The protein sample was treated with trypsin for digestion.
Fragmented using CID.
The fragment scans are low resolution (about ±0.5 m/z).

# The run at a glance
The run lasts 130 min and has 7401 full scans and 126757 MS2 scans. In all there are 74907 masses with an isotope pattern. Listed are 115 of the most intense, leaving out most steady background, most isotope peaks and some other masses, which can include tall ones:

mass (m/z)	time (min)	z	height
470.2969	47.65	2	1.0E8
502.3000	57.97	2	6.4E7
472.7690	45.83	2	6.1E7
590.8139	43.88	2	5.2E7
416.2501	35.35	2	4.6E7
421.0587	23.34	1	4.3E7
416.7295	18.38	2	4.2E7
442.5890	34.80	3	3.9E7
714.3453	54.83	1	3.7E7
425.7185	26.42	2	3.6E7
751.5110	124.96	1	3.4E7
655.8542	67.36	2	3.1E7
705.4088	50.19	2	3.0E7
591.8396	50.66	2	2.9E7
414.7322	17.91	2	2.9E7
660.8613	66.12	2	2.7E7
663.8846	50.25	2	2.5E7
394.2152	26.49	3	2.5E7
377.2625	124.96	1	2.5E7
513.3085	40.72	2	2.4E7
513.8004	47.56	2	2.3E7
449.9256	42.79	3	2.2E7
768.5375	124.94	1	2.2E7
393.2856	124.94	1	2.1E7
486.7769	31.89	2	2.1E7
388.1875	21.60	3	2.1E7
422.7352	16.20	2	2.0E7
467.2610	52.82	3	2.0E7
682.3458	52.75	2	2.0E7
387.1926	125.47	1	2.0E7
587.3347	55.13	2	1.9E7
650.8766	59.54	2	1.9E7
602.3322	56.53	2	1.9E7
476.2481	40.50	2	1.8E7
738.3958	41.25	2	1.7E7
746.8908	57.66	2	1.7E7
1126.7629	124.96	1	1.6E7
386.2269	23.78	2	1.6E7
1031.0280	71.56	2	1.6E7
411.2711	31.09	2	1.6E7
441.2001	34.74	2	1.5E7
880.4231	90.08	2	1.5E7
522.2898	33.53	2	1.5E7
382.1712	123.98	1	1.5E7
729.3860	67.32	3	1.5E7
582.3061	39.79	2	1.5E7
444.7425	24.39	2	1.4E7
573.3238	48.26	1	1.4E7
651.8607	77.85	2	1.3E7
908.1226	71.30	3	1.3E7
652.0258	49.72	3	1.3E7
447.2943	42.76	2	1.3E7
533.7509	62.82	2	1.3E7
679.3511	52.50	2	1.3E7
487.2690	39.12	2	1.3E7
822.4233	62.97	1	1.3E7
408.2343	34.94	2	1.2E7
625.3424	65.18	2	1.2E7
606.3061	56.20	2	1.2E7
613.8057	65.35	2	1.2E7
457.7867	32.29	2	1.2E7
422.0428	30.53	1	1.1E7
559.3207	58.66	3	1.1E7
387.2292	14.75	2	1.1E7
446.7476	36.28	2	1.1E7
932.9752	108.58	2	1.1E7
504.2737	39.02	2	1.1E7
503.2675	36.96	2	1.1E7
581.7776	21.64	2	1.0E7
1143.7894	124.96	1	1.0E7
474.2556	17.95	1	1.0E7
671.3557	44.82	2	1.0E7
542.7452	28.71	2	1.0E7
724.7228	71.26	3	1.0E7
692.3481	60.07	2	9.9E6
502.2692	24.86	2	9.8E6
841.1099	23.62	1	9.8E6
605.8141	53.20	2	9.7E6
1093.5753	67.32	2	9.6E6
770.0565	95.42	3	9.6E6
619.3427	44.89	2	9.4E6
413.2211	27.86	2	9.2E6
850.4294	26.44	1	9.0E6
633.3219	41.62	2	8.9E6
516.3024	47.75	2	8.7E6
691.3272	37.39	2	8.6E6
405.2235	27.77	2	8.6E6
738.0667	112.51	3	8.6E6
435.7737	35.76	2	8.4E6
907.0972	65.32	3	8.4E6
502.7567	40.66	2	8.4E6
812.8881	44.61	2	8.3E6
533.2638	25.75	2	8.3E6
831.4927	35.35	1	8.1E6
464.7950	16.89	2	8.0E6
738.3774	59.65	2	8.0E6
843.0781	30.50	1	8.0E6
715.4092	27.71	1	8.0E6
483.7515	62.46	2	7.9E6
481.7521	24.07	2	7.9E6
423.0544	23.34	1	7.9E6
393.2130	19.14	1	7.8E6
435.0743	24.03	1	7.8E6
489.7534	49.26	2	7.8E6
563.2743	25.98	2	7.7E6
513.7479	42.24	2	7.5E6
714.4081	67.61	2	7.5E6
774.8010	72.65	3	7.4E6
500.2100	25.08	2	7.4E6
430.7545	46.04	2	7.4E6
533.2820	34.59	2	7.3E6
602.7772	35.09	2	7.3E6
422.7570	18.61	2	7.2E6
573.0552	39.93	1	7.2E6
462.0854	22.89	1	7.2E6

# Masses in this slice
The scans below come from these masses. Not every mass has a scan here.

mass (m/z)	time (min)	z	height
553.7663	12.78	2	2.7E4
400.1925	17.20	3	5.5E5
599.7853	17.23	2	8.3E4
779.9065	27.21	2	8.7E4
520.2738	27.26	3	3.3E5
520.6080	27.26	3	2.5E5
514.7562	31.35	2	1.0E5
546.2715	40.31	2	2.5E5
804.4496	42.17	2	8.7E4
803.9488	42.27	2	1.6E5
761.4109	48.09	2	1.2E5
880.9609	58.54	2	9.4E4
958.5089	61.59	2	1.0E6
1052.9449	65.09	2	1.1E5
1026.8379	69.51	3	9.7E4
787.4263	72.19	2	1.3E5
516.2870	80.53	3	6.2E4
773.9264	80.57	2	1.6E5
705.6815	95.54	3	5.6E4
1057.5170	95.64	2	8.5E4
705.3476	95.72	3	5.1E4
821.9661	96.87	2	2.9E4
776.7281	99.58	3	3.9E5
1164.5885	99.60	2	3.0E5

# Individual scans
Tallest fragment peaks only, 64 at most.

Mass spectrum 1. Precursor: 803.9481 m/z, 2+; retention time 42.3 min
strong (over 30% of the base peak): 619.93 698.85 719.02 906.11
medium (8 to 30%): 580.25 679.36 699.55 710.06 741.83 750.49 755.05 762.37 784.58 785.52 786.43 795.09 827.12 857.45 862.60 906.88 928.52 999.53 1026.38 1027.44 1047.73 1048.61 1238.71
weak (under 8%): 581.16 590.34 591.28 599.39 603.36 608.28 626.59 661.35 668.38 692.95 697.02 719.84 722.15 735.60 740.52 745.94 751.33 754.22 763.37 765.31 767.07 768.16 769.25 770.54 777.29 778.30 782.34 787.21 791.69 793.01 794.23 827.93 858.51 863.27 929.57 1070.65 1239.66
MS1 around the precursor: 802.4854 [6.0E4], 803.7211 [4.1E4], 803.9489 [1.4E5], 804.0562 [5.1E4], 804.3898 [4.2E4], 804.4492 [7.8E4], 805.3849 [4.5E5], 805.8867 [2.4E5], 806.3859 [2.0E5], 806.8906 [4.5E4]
Peptide matches:
  VAPTPAAAAPVAAASSVR: confident
Assignments: y9 (857.45) | y10 +A (928.52) | y11 +A (999.53) | y14 +PAA (1238.71) | y14(2+) (619.93) | y16(2+) +PT (719.02) | b7 (608.28) | b8 +A (679.36) | b9 +A (750.49) | y16-H2O(2+) (710.06) | a7 (580.25) | p-H2O(2+) (795.09) | b9 M+1 (751.33) | y9 M+1 (858.51) | y10 M+1 (929.57) | y14 M+1 (1239.66)

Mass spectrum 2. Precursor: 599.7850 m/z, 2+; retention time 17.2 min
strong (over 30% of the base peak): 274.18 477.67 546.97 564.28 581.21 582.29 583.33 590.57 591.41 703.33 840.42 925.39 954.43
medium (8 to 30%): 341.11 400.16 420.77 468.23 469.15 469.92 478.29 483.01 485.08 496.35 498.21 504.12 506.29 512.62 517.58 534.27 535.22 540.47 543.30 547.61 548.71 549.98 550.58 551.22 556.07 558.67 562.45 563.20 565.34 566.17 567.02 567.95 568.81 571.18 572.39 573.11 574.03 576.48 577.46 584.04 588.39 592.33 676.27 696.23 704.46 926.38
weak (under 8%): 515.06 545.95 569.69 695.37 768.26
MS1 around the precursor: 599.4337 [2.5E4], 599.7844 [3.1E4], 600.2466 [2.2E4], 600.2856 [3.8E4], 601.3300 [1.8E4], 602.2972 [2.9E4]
Peptide matches:
  LMNHDNAEVR: confident
Assignments: y2 +VR (274.18) | y5 +NAE (588.39) | y6 +D (703.33) | y7 +H (840.42) | y7(2+) (420.77) | y8 +N (954.43) | y8(2+) (477.67) | y9(2+) +M (543.30) | b4 (496.35) | b8 (925.39) | b3-H2O (341.11) | a4 (468.23) | a7 (768.26) | p-H2O(2+) (590.57) | y6 M+1 (704.46) | b8 M+1 (926.38)

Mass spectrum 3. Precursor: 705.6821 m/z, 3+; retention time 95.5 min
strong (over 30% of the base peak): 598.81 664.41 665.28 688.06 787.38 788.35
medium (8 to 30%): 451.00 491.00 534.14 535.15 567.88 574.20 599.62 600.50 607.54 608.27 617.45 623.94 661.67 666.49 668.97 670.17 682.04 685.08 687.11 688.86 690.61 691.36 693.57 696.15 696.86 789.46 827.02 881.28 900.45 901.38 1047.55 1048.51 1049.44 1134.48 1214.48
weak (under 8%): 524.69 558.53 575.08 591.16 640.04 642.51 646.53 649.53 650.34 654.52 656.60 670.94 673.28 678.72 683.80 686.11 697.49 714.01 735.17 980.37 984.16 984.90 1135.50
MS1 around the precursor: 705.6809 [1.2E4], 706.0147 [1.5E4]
Peptide matches:
  C(+57.02)ASAAIC(+57.02)FVSFLPDILDSK at M+1: confident
Assignments: y7 (787.38) | y8 +L (900.45) | y9 +F (1047.55) | y10 +S (1134.48) | y10(2+) (567.88) | y11(2+) +V (617.45) | y12(2+) +F (691.36) | b6 (574.20) | b8 +C(+57.02)F (881.28) | b9 +V (980.37) | b9(2+) (491.00) | b10(2+) +S (534.14) | b11 +F (1214.48) | b12(2+) +L (664.41) | b15(2+) +PDI (827.02) | y6-NH3 (673.28) | b10-H2O (1049.44) | b11-H2O(2+) (598.81) | y7 M+1 (788.35) | y8 M+1 (901.38) | y9 M+1 (1048.51) | y10 M+1 (1135.50)

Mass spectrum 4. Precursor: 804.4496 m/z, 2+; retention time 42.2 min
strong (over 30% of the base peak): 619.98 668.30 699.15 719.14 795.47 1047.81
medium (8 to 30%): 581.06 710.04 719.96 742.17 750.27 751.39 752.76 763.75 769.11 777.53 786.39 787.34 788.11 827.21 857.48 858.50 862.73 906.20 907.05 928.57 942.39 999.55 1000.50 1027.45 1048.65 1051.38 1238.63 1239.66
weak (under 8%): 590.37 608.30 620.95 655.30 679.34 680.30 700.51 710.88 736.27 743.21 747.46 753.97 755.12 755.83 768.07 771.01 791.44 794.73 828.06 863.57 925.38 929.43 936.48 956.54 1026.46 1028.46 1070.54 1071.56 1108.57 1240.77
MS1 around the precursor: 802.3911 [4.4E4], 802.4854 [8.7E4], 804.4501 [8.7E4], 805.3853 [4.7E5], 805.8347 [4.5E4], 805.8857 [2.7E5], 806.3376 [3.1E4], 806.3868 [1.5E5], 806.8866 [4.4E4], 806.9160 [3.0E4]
Peptide matches:
  VAPTPAAAAPVAAASSVR at M+1: probable
Assignments: y9 (857.48) | y11 +AA (999.55) | y14 +PAA (1238.63) | y14(2+) (619.98) | y16(2+) +PT (719.14) | b7 (608.30) | b8 +A (679.34) | b9 +A (750.27) | y10 or b11-H2O (928.57) | y9 M+1 (858.50) | y14 M+1 (1239.66)

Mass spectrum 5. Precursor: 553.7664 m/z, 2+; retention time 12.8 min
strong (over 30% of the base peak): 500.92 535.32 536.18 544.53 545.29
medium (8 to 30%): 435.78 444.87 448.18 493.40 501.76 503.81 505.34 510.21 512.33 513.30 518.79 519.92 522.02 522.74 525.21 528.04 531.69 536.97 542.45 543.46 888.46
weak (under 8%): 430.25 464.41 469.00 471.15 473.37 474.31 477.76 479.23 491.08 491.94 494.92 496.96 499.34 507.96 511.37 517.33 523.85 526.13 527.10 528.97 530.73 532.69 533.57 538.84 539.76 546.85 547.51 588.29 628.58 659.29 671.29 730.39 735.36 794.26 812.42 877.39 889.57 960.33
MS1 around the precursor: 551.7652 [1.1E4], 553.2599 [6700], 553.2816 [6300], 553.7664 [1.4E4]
Peptide matches:
  SMSAAANQQAK: confident
Assignments: y5 (588.29) | y6 +A (659.29) | y7 +A (730.39) | y9 +SA (888.46) | y9(2+) (444.87) | y10(2+) +M (510.21) | b5 (448.18) | b10 (960.33) | b5-H2O (430.25) | p-H2O(2+) (544.53)

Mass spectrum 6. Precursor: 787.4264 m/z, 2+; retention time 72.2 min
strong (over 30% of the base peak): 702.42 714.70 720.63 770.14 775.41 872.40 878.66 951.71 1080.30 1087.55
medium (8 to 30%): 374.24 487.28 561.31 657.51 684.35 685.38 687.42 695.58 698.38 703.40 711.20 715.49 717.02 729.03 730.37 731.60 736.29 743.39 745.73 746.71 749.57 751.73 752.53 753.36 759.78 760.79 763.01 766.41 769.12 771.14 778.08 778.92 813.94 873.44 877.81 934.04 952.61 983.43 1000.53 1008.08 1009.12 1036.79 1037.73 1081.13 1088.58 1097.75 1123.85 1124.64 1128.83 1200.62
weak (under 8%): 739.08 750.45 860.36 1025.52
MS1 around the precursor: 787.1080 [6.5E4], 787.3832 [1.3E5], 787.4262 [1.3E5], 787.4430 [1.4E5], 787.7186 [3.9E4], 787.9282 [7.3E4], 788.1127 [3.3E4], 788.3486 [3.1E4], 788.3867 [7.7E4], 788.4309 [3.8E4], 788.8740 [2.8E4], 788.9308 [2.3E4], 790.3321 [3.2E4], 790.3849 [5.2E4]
Peptide matches:
  LFLLSQPDVDDLAK: confident
Assignments: y5 (561.31) | y7 +DV (775.41) | y8 +P (872.40) | y9 +Q (1000.53) | y10 +S (1087.55) | y11 +L (1200.62) | y12(2+) +L (657.51) | b3 +LFL (374.24) | b4 +L (487.28) | b6 +SQ (702.42) | b6-H2O (684.35) | b6 M+1 (703.40) | y8 M+1 (873.44) | y10 M+1 (1088.58)

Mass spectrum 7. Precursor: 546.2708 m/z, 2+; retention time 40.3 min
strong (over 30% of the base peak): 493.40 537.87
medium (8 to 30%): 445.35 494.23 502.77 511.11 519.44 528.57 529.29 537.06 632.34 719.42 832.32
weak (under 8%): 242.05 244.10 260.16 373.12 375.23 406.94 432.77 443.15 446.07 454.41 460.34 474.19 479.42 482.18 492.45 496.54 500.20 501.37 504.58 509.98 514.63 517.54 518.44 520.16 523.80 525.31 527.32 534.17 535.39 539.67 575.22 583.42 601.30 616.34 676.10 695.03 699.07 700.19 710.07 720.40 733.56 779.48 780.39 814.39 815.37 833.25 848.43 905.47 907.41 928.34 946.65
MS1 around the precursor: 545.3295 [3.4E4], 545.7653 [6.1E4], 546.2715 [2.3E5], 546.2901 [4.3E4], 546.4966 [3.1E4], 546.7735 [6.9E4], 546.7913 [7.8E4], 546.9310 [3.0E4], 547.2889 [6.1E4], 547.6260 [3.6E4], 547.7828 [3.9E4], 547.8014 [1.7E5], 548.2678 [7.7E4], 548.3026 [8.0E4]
Peptide matches:
  WGESGTVDLK: confident
Assignments: y2 +LK (260.16) | y3 +D (375.23) | y4 +V (474.19) | y6 +GT (632.34) | y7 +S (719.42) | y8 +E (848.43) | y9 +G (905.47) | b2 +WG (244.10) | b3 +E (373.12) | b8 (832.32) | b8-H2O (814.39) | p-H2O(2+) (537.06) | y7 M+1 (720.40) | b8 M+1 (833.25)

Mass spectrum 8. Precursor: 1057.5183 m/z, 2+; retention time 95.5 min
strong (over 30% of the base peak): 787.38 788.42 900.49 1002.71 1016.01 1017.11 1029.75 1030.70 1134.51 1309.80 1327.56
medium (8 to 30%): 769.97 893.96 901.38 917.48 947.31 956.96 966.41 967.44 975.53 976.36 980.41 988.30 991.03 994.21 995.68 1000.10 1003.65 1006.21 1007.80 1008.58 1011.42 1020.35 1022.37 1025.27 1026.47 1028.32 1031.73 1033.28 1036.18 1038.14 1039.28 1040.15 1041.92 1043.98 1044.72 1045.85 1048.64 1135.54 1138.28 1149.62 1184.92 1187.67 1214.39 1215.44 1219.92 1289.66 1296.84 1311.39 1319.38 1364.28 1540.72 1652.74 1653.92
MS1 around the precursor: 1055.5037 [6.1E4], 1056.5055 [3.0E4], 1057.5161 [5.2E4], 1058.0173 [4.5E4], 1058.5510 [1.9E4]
Peptide matches:
  C(+57.02)ASAAIC(+57.02)FVSFLPDILDSK: probable
Assignments: y7 (787.38) | y8 +L (900.49) | y10 +SF (1134.51) | y13 +C(+57.02)FV (1540.72) | y14 +I (1653.92) | b9 (980.41) | b11 +SF (1214.39) | b12 +L (1327.56) | b15 +PDI (1652.74) | p-H2O(2+) (1048.64) | y7 M+1 (788.42) | y8 M+1 (901.38) | y10 M+1 (1135.54) | b11 M+1 (1215.44)

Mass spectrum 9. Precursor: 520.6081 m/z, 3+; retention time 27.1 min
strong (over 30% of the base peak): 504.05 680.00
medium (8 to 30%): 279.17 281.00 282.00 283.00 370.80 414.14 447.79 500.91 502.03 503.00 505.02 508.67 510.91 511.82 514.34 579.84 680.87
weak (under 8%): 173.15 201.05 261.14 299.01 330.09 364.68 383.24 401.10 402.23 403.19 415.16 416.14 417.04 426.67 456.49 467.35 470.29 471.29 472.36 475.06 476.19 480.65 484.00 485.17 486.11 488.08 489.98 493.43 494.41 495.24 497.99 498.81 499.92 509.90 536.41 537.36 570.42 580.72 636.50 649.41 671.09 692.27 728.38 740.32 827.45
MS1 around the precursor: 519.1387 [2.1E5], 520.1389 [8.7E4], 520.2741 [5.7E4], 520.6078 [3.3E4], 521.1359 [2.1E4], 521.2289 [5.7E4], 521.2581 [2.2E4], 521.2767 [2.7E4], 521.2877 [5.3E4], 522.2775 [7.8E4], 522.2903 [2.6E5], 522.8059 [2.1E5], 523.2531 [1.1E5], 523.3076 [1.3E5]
Peptide matches:
  SLSLSAGSKPNDPSAK at M+1: confident
Assignments: y4 (402.23) | y7 +PND (728.38) | y9(2+) +SK (472.36) | y10(2+) +G (500.91) | y11(2+) +A (536.41) | y13(2+) +LS (636.50) | y14(2+) +S (680.00) | b4 (401.10) | b4-H2O (383.24) | b5-H2O (470.29) | a2 (173.15) | p-H2O(3+) (514.34)

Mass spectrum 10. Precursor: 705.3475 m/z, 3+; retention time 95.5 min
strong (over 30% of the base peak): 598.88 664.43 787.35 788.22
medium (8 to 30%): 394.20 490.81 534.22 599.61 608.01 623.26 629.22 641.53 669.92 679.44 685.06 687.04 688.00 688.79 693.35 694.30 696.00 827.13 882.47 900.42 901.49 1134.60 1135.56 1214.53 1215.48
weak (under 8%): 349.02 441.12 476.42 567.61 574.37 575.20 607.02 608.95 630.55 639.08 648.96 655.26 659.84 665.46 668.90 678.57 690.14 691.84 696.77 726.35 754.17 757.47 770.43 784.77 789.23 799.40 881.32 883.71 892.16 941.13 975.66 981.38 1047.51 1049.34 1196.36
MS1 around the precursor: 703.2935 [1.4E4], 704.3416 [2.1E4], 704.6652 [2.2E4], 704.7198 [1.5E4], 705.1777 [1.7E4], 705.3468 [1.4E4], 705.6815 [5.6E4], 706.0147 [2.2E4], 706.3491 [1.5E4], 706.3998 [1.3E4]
Same neutral mass as scan 8, in a different charge state and at about the same time. The peaks in common include that scan's b11, y7, y8 and y10.
Peptide matches:
  C(+57.02)ASAAIC(+57.02)FVSFLPDILDSK: confident
Assignments: y3 +DSK (349.02) | y7 (787.35) | y7(2+) (394.20) | y8 +L (900.42) | y9 +F (1047.51) | y10 +S (1134.60) | b6 (574.37) | b8 +C(+57.02)F (881.32) | b9(2+) +V (490.81) | b10(2+) +S (534.22) | b11 +F (1214.53) | b11(2+) (608.01) | b12(2+) +L (664.43) | b15(2+) +PDI (827.13) | b17(2+) +LD (941.13) | y8-H2O (882.47) | b11-H2O(2+) (598.88) | y7 M+1 (788.22) | y8 M+1 (901.49) | y10 M+1 (1135.56) | b11 M+1 (1215.48)

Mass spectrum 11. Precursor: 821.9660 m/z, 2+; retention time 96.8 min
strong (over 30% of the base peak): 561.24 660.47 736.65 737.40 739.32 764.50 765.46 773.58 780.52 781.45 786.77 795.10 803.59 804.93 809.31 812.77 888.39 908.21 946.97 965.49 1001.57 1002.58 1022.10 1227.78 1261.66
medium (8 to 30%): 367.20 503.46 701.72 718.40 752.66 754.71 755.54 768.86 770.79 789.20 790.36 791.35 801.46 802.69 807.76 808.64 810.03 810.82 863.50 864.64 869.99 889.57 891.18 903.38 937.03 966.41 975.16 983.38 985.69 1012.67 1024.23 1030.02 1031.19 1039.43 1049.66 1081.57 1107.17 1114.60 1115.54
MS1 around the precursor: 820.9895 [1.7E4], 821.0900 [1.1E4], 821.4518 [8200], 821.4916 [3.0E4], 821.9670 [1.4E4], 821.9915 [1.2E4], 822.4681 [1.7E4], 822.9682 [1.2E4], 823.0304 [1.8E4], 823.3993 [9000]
Peptide matches:
  TEGQLLLDLVSVLDK: confident
Assignments: y5 (561.24) | y6 +V (660.47) | y7 +L (773.58) | y8 +D (888.39) | y9 +L (1001.57) | y10 +L (1114.60) | y11 +L (1227.78) | b9 (983.38) | b9-H2O (965.49) | b7 or y7-H2O (755.54) | p-H2O(2+) (812.77) | y8 M+1 (889.57) | b9-H2O M+1 (966.41)

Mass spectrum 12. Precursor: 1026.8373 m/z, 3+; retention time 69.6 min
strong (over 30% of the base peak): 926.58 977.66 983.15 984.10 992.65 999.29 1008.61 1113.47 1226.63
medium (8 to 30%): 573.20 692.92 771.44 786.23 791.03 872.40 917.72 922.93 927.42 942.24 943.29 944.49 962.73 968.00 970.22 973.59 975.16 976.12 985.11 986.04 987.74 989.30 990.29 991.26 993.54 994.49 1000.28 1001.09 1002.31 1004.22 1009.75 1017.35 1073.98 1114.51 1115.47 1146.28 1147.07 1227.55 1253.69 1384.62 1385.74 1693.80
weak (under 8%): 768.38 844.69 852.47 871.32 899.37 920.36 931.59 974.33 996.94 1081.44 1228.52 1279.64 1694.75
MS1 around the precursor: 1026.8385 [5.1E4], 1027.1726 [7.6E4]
Peptide matches:
  NDIVQDTPMVLPAEGIPTASEQPTPAEEK at M+1: probable
Assignments: y5 (573.20) | y7 +PT (771.44) | y8 +Q (899.37) | y13 (1384.62) | y13(2+) (692.92) | y18(2+) (926.58) | y19(2+) +L (983.15) | y22(2+) +PMV (1147.07) | b7 (786.23) | b10 +PMV (1113.47) | b11 +L (1226.63) | b15(2+) (791.03) | b16 +I (1693.80) | b7-H2O (768.38) | b10 M+1 (1114.51) | b11 M+1 (1227.55) | y13 M+1 (1385.74) | b16 M+1 (1694.75)

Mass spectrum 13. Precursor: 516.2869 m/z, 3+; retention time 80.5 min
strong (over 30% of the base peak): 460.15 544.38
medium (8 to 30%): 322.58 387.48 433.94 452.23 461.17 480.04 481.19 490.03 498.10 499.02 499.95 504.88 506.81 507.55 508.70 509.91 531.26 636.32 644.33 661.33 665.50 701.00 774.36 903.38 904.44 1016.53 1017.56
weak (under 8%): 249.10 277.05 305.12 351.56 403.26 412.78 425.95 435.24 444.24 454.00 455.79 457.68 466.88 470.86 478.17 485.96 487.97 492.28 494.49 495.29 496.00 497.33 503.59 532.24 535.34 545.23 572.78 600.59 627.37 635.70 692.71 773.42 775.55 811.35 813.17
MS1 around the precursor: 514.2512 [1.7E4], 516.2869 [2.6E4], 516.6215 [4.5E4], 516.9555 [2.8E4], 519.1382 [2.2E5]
Peptide matches:
  YLAAELLELAGNAAK: possible
  YLAAEILELAGNAAK: possible
The sequence fits with Ile and with Leu.
Assignments (first sequence): y4 (403.26) | y5 +G (460.15) | y6 +A (531.26) | y7 +L (644.33) | y7(2+) (322.58) | y8 +E (773.42) | y13(2+) (636.32) | b2 +YL (277.05) | b6 (661.33) | b7 +L (774.36) | b8 +E (903.38) | b8(2+) (452.23) | b9 +L (1016.53) | b9(2+) (508.70) | b10(2+) +A (544.38) | b11(2+) +G (572.78) | b13(2+) +NA (665.50) | b14(2+) +A (701.00) | a2 (249.10) | y8(2+) or b7(2+) (387.48) | y5 M+1 (461.17) | y6 M+1 (532.24) | b8 M+1 (904.44)

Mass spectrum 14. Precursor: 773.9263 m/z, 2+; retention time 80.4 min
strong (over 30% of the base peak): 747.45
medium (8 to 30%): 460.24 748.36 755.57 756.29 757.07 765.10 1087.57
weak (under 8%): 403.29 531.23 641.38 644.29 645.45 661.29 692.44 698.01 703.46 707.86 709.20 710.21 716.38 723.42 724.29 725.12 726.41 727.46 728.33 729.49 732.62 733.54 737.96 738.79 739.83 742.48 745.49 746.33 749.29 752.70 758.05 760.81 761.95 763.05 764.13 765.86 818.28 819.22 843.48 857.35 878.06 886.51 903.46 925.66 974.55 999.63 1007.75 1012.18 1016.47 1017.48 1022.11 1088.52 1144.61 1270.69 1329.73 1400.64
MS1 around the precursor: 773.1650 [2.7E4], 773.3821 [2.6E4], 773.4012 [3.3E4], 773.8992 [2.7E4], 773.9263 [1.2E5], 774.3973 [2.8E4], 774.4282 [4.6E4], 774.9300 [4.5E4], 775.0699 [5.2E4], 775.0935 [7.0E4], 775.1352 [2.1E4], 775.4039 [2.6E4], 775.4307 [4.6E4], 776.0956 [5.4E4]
Peptide matches:
  YLAAELLELAGNAAK: possible
  YLAAEILELAGNAAK: possible
The sequence fits with Ile and with Leu.
Assignments (first sequence): y4 (403.29) | y5 +G (460.24) | y6 +A (531.23) | y7 +L (644.29) | y9 +LE (886.51) | y10 +L (999.63) | y13 +AAE (1270.69) | b6 (661.29) | b8 +LE (903.46) | b9 +L (1016.47) | b10 +A (1087.57) | b11 +G (1144.61) | b13 +NA (1329.73) | b14 +A (1400.64) | b7-H2O or y8-NH3 (756.29) | p-H2O(2+) (765.10) | y7 M+1 (645.45) | b9 M+1 (1017.48) | b10 M+1 (1088.52)

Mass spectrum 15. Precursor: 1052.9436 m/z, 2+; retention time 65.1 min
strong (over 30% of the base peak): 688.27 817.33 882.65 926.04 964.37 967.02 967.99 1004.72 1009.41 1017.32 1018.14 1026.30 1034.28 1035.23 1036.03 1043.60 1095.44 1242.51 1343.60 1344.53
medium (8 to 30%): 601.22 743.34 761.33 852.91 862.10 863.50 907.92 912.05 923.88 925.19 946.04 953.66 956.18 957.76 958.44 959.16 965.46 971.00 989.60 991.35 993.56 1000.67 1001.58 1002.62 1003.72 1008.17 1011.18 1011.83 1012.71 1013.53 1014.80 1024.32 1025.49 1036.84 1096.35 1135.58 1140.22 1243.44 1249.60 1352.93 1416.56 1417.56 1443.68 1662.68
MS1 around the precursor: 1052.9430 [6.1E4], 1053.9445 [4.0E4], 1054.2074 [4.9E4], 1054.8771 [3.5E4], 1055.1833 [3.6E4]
Peptide matches:
  ADDGSDTVTFMFESPNQDK at M+1: confident
Assignments: y5 (601.22) | y6 +S (688.27) | y7 +E (817.33) | y8 +F (964.37) | y9 +M (1095.44) | y10 +F (1242.51) | y11 +T (1343.60) | y18(2+) (1017.32) | b8 (761.33) | b10 +TF (1009.41) | b13 +MFE (1416.56) | b8-H2O (743.34) | b10-H2O (991.35) | p-H2O(2+) (1043.60) | y8 M+1 (965.46) | y9 M+1 (1096.35) | y10 M+1 (1243.44) | y11 M+1 (1344.53) | b13 M+1 (1417.56)

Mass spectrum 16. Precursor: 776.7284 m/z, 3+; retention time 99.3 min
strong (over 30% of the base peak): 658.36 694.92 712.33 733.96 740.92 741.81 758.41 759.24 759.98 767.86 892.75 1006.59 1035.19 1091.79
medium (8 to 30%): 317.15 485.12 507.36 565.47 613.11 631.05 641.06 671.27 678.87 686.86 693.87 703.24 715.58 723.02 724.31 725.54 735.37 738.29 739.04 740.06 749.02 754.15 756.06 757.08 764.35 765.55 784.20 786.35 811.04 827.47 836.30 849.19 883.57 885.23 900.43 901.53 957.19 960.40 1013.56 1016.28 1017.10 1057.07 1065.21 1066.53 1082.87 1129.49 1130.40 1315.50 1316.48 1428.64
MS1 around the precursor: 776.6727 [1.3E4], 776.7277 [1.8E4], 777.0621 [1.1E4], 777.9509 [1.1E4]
Peptide matches:
  AQAWSDEDLLDALNQLEVGLK: probable
Assignments: y3 +GLK (317.15) | y6 +LEV (658.36) | y7 +Q (786.35) | y8 +N (900.43) | y9 +L (1013.56) | y9(2+) (507.36) | y19(2+) (1065.21) | b9 (1016.28) | b10 +L (1129.49) | b10(2+) (565.47) | b12 +DA (1315.50) | b13 +L (1428.64) | b15(2+) +NQ (836.30) | b17(2+) +LE (957.19) | b18(2+) +V (1006.59) | b19(2+) +G (1035.19) | b20(2+) +L (1091.79) | b8-H2O (885.23) | b16-H2O(2+) or y8-NH3 (883.57) | b16(2+) or y16(2+) (892.75) | y8 M+1 (901.53) | b9 M+1 (1017.10) | b12 M+1 (1316.48)

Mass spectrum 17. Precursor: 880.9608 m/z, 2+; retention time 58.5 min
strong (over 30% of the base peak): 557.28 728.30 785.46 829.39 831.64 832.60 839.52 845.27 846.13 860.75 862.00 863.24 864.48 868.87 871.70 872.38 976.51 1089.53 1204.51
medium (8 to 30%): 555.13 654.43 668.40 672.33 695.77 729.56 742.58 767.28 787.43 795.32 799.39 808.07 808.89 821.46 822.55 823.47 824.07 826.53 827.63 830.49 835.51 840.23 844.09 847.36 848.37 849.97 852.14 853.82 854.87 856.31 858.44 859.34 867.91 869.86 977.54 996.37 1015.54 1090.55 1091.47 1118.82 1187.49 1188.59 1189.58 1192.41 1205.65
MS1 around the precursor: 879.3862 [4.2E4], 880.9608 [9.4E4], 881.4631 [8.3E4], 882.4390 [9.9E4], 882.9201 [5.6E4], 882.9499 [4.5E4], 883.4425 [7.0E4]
Peptide matches:
  VSTDGLVIFTGNPGQQK: confident
Assignments: y5 (557.28) | y7 +GN (728.30) | y8 +T (829.39) | y9 +F (976.51) | y10 +I (1089.53) | y11 +V (1188.59) | y16(2+) (831.64) | b7 (672.33) | b8 +I (785.46) | b12 (1204.51) | b10-H2O (1015.54) | p-H2O(2+) (871.70) | y8 M+1 (830.49) | y9 M+1 (977.54) | y11 M+1 (1189.58) | b12 M+1 (1205.65)

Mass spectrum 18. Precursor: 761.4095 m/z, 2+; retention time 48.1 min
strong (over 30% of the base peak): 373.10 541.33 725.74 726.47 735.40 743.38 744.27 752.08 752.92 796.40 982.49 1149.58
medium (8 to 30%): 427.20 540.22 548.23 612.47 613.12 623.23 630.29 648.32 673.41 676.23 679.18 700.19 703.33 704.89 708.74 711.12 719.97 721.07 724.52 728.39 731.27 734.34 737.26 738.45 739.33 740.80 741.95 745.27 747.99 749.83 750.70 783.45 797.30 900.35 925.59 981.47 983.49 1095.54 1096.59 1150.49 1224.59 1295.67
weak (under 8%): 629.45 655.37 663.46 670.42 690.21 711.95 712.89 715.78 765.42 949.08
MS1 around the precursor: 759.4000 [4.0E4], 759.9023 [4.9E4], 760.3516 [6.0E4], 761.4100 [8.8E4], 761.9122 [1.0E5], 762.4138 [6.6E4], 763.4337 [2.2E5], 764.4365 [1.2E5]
Peptide matches:
  LLAELGEGPTPAPEK: confident
Assignments: y3 +PEK (373.10) | y5 +PA (541.33) | y7 +PT (739.33) | y8 +G (796.40) | y10 +GE (982.49) | y11 +L (1095.54) | y11(2+) (548.23) | y12 +E (1224.59) | y13 +A (1295.67) | y13(2+) (648.32) | y14(2+) +L (704.89) | b4 (427.20) | b5 +L (540.22) | b7 +GE (726.47) | b8 +G (783.45) | b10 +PT (981.47) | b12 +PA (1149.58) | b8-H2O (765.42) | p-H2O(2+) (752.08) | y8 M+1 (797.30) | y10 M+1 (983.49) | y11 M+1 (1096.59) | b12 M+1 (1150.49)

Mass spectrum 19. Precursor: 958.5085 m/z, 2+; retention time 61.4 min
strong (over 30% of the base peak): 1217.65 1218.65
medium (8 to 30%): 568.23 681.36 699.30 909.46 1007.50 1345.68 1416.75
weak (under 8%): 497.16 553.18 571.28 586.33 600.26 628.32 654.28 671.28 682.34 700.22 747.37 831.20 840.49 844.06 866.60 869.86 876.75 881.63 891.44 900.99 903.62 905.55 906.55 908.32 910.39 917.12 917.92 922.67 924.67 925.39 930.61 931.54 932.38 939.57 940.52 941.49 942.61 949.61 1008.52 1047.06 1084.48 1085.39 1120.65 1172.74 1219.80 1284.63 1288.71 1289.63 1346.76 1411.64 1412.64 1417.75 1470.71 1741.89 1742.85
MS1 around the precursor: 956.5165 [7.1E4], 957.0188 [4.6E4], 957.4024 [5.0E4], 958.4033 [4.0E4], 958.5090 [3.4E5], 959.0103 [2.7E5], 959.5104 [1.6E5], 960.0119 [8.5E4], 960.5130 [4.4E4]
Peptide matches:
  ALSEVAGAPLPYDSVTAVR: possible
  ALSEVAGAPLPYDSVATVR: possible
Different peptides fit this precursor.
Assignments (first sequence): y7 (747.37) | y9 +PY (1007.50) | y11 +PL (1217.65) | y12 +A (1288.71) | y13 +G (1345.68) | y14 +A (1416.75) | y17(2+) +SEV (866.60) | b6 (571.28) | b7 +G (628.32) | b8 +A (699.30) | b10 +PL (909.46) | b13 +PYD (1284.63) | b15 +SV (1470.71) | b18 +TAV (1741.89) | b8-H2O (681.36) | b10-H2O (891.44) | a8 (671.28) | p-H2O(2+) (949.61) | b8 M+1 (700.22) | y9 M+1 (1008.52) | y11 M+1 (1218.65) | y12 M+1 (1289.63) | y13 M+1 (1346.76) | y14 M+1 (1417.75) | b18 M+1 (1742.85)

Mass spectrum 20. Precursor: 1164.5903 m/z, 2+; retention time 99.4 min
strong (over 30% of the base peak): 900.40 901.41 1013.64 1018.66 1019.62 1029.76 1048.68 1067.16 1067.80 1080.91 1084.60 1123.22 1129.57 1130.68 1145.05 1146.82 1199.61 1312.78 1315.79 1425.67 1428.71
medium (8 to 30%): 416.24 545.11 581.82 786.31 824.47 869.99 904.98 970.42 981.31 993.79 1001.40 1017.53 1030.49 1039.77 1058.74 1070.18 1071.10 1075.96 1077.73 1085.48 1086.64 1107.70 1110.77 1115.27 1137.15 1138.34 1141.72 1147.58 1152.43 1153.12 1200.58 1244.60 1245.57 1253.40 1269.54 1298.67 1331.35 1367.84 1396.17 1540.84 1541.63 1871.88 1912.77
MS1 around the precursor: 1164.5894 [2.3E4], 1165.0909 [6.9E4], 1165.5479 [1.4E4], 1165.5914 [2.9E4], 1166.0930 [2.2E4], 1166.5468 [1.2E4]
The same neutral mass as scan 16, at another charge and at about the same time. Recurring here: scan 16's b10, b12, b13, y7, y8 and y9.
Peptide matches:
  AQAWSDEDLLDALNQLEVGLK: confident
Assignments: y4 (416.24) | y5 +E (545.11) | y7 +QL (786.31) | y8 +N (900.40) | y9 +L (1013.64) | y10 +A (1084.60) | y11 +D (1199.61) | y12 +L (1312.78) | y13 +L (1425.67) | y14 +D (1540.84) | y17 +SDE (1871.88) | y18(2+) +W (1029.76) | b10 (1129.57) | b11 +D (1244.60) | b12 +A (1315.79) | b13 +L (1428.71) | b17 (1912.77) | b12-NH3 (1298.67) | y8 M+1 (901.41) | y10 M+1 (1085.48) | y11 M+1 (1200.58) | b11 M+1 (1245.57)

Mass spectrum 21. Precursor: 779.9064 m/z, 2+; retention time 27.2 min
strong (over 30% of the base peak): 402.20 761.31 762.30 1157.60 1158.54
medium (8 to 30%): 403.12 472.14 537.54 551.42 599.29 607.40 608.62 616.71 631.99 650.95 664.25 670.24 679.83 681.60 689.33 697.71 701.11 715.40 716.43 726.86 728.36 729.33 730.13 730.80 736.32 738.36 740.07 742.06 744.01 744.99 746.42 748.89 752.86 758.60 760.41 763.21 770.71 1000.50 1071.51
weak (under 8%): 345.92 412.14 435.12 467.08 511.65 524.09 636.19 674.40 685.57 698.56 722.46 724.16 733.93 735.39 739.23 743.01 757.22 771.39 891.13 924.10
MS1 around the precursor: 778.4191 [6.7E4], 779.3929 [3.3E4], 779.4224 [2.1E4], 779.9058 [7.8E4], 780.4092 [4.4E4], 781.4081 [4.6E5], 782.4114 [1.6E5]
Peptide matches:
  SLSLSAGSKPNDPSAK: confident
Assignments: y4 (402.20) | y7 +PND (728.36) | y10 +GSK (1000.50) | y11 +A (1071.51) | y12 +S (1158.54) | y14(2+) +SL (679.83) | y15(2+) +L (736.32) | b12 (1157.60) | y4 M+1 (403.12) | y7 M+1 (729.33)

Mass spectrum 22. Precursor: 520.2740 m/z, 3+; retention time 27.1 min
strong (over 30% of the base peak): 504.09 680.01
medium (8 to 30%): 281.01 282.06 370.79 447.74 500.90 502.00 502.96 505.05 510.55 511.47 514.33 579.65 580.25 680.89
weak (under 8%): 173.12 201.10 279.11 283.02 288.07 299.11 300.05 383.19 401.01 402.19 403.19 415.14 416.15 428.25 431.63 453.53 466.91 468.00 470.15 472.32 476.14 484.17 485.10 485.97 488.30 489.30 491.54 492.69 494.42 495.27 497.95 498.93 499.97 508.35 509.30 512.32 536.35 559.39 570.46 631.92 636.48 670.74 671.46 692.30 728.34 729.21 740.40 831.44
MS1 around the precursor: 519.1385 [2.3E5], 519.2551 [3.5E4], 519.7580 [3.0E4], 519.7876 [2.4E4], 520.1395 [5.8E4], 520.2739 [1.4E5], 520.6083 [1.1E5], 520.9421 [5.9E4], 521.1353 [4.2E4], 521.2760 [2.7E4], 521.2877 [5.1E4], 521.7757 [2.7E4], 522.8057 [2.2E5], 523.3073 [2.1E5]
Same neutral mass as scan 21, in a different charge state and at about the same time. Recurring here: scan 21's y4, y7 and y14(2+).
Peptide matches:
  SLSLSAGSKPNDPSAK: confident
Assignments: y4 (402.19) | y7 +PND (728.34) | y9(2+) +SK (472.32) | y10(2+) +G (500.90) | y11(2+) +A (536.35) | y12(2+) +S (580.25) | y13(2+) +L (636.48) | y14(2+) +S (680.01) | b5 (488.30) | b6 +A (559.39) | b9 +GSK (831.44) | b4-H2O (383.19) | a2 (173.12) | p-H2O(3+) (514.33) | y4 M+1 (403.19) | b5 M+1 (489.30)

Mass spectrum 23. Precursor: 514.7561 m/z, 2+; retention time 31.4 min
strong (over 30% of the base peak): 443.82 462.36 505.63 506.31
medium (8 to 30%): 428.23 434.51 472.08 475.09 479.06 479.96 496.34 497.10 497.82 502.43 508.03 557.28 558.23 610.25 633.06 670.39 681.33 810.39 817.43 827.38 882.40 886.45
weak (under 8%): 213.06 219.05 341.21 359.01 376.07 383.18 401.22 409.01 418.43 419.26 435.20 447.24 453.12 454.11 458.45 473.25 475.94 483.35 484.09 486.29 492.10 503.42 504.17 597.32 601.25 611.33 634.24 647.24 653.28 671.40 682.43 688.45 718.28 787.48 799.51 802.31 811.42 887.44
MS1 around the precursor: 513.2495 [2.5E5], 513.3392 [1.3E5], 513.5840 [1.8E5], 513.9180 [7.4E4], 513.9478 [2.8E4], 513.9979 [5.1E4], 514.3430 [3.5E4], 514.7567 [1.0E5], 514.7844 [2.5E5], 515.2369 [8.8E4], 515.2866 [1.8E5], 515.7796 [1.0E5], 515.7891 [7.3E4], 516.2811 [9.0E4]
Peptide matches:
  AFEAYASAAK: probable
Assignments: y4 (376.07) | y5 +A (447.24) | y6 +Y (610.25) | y7 +A (681.33) | y8 +E (810.39) | b2 +AF (219.05) | b6 (653.28) | b9 +SAA (882.40) | b4-H2O (401.22) | p-H2O(2+) (505.63) | y7 M+1 (682.43)

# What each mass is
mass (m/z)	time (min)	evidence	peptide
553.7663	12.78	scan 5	SMSAAANQQAK
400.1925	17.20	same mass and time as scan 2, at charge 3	LMNHDNAEVR
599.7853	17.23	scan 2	LMNHDNAEVR
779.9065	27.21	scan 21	SLSLSAGSKPNDPSAK
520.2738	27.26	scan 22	SLSLSAGSKPNDPSAK
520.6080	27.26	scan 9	SLSLSAGSKPNDPSAK at M+1
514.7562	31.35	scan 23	AFEAYASAAK
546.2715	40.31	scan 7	WGESGTVDLK
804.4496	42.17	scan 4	VAPTPAAAAPVAAASSVR at M+1
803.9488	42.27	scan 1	VAPTPAAAAPVAAASSVR
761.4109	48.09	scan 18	LLAELGEGPTPAPEK
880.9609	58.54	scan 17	VSTDGLVIFTGNPGQQK
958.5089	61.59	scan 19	ALSEVAGAPLPYDSVTAVR (uncertain)
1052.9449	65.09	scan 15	ADDGSDTVTFMFESPNQDK at M+1
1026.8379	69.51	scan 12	NDIVQDTPMVLPAEGIPTASEQPTPAEEK at M+1
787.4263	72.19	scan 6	LFLLSQPDVDDLAK
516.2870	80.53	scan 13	YLAAELLELAGNAAK (I or L uncertain)
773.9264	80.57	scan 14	YLAAELLELAGNAAK (I or L uncertain)
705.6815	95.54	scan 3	C(+57.02)ASAAIC(+57.02)FVSFLPDILDSK at M+1
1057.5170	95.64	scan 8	C(+57.02)ASAAIC(+57.02)FVSFLPDILDSK
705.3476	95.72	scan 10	C(+57.02)ASAAIC(+57.02)FVSFLPDILDSK
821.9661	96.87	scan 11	TEGQLLLDLVSVLDK
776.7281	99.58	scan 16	AQAWSDEDLLDALNQLEVGLK
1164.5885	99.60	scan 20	AQAWSDEDLLDALNQLEVGLK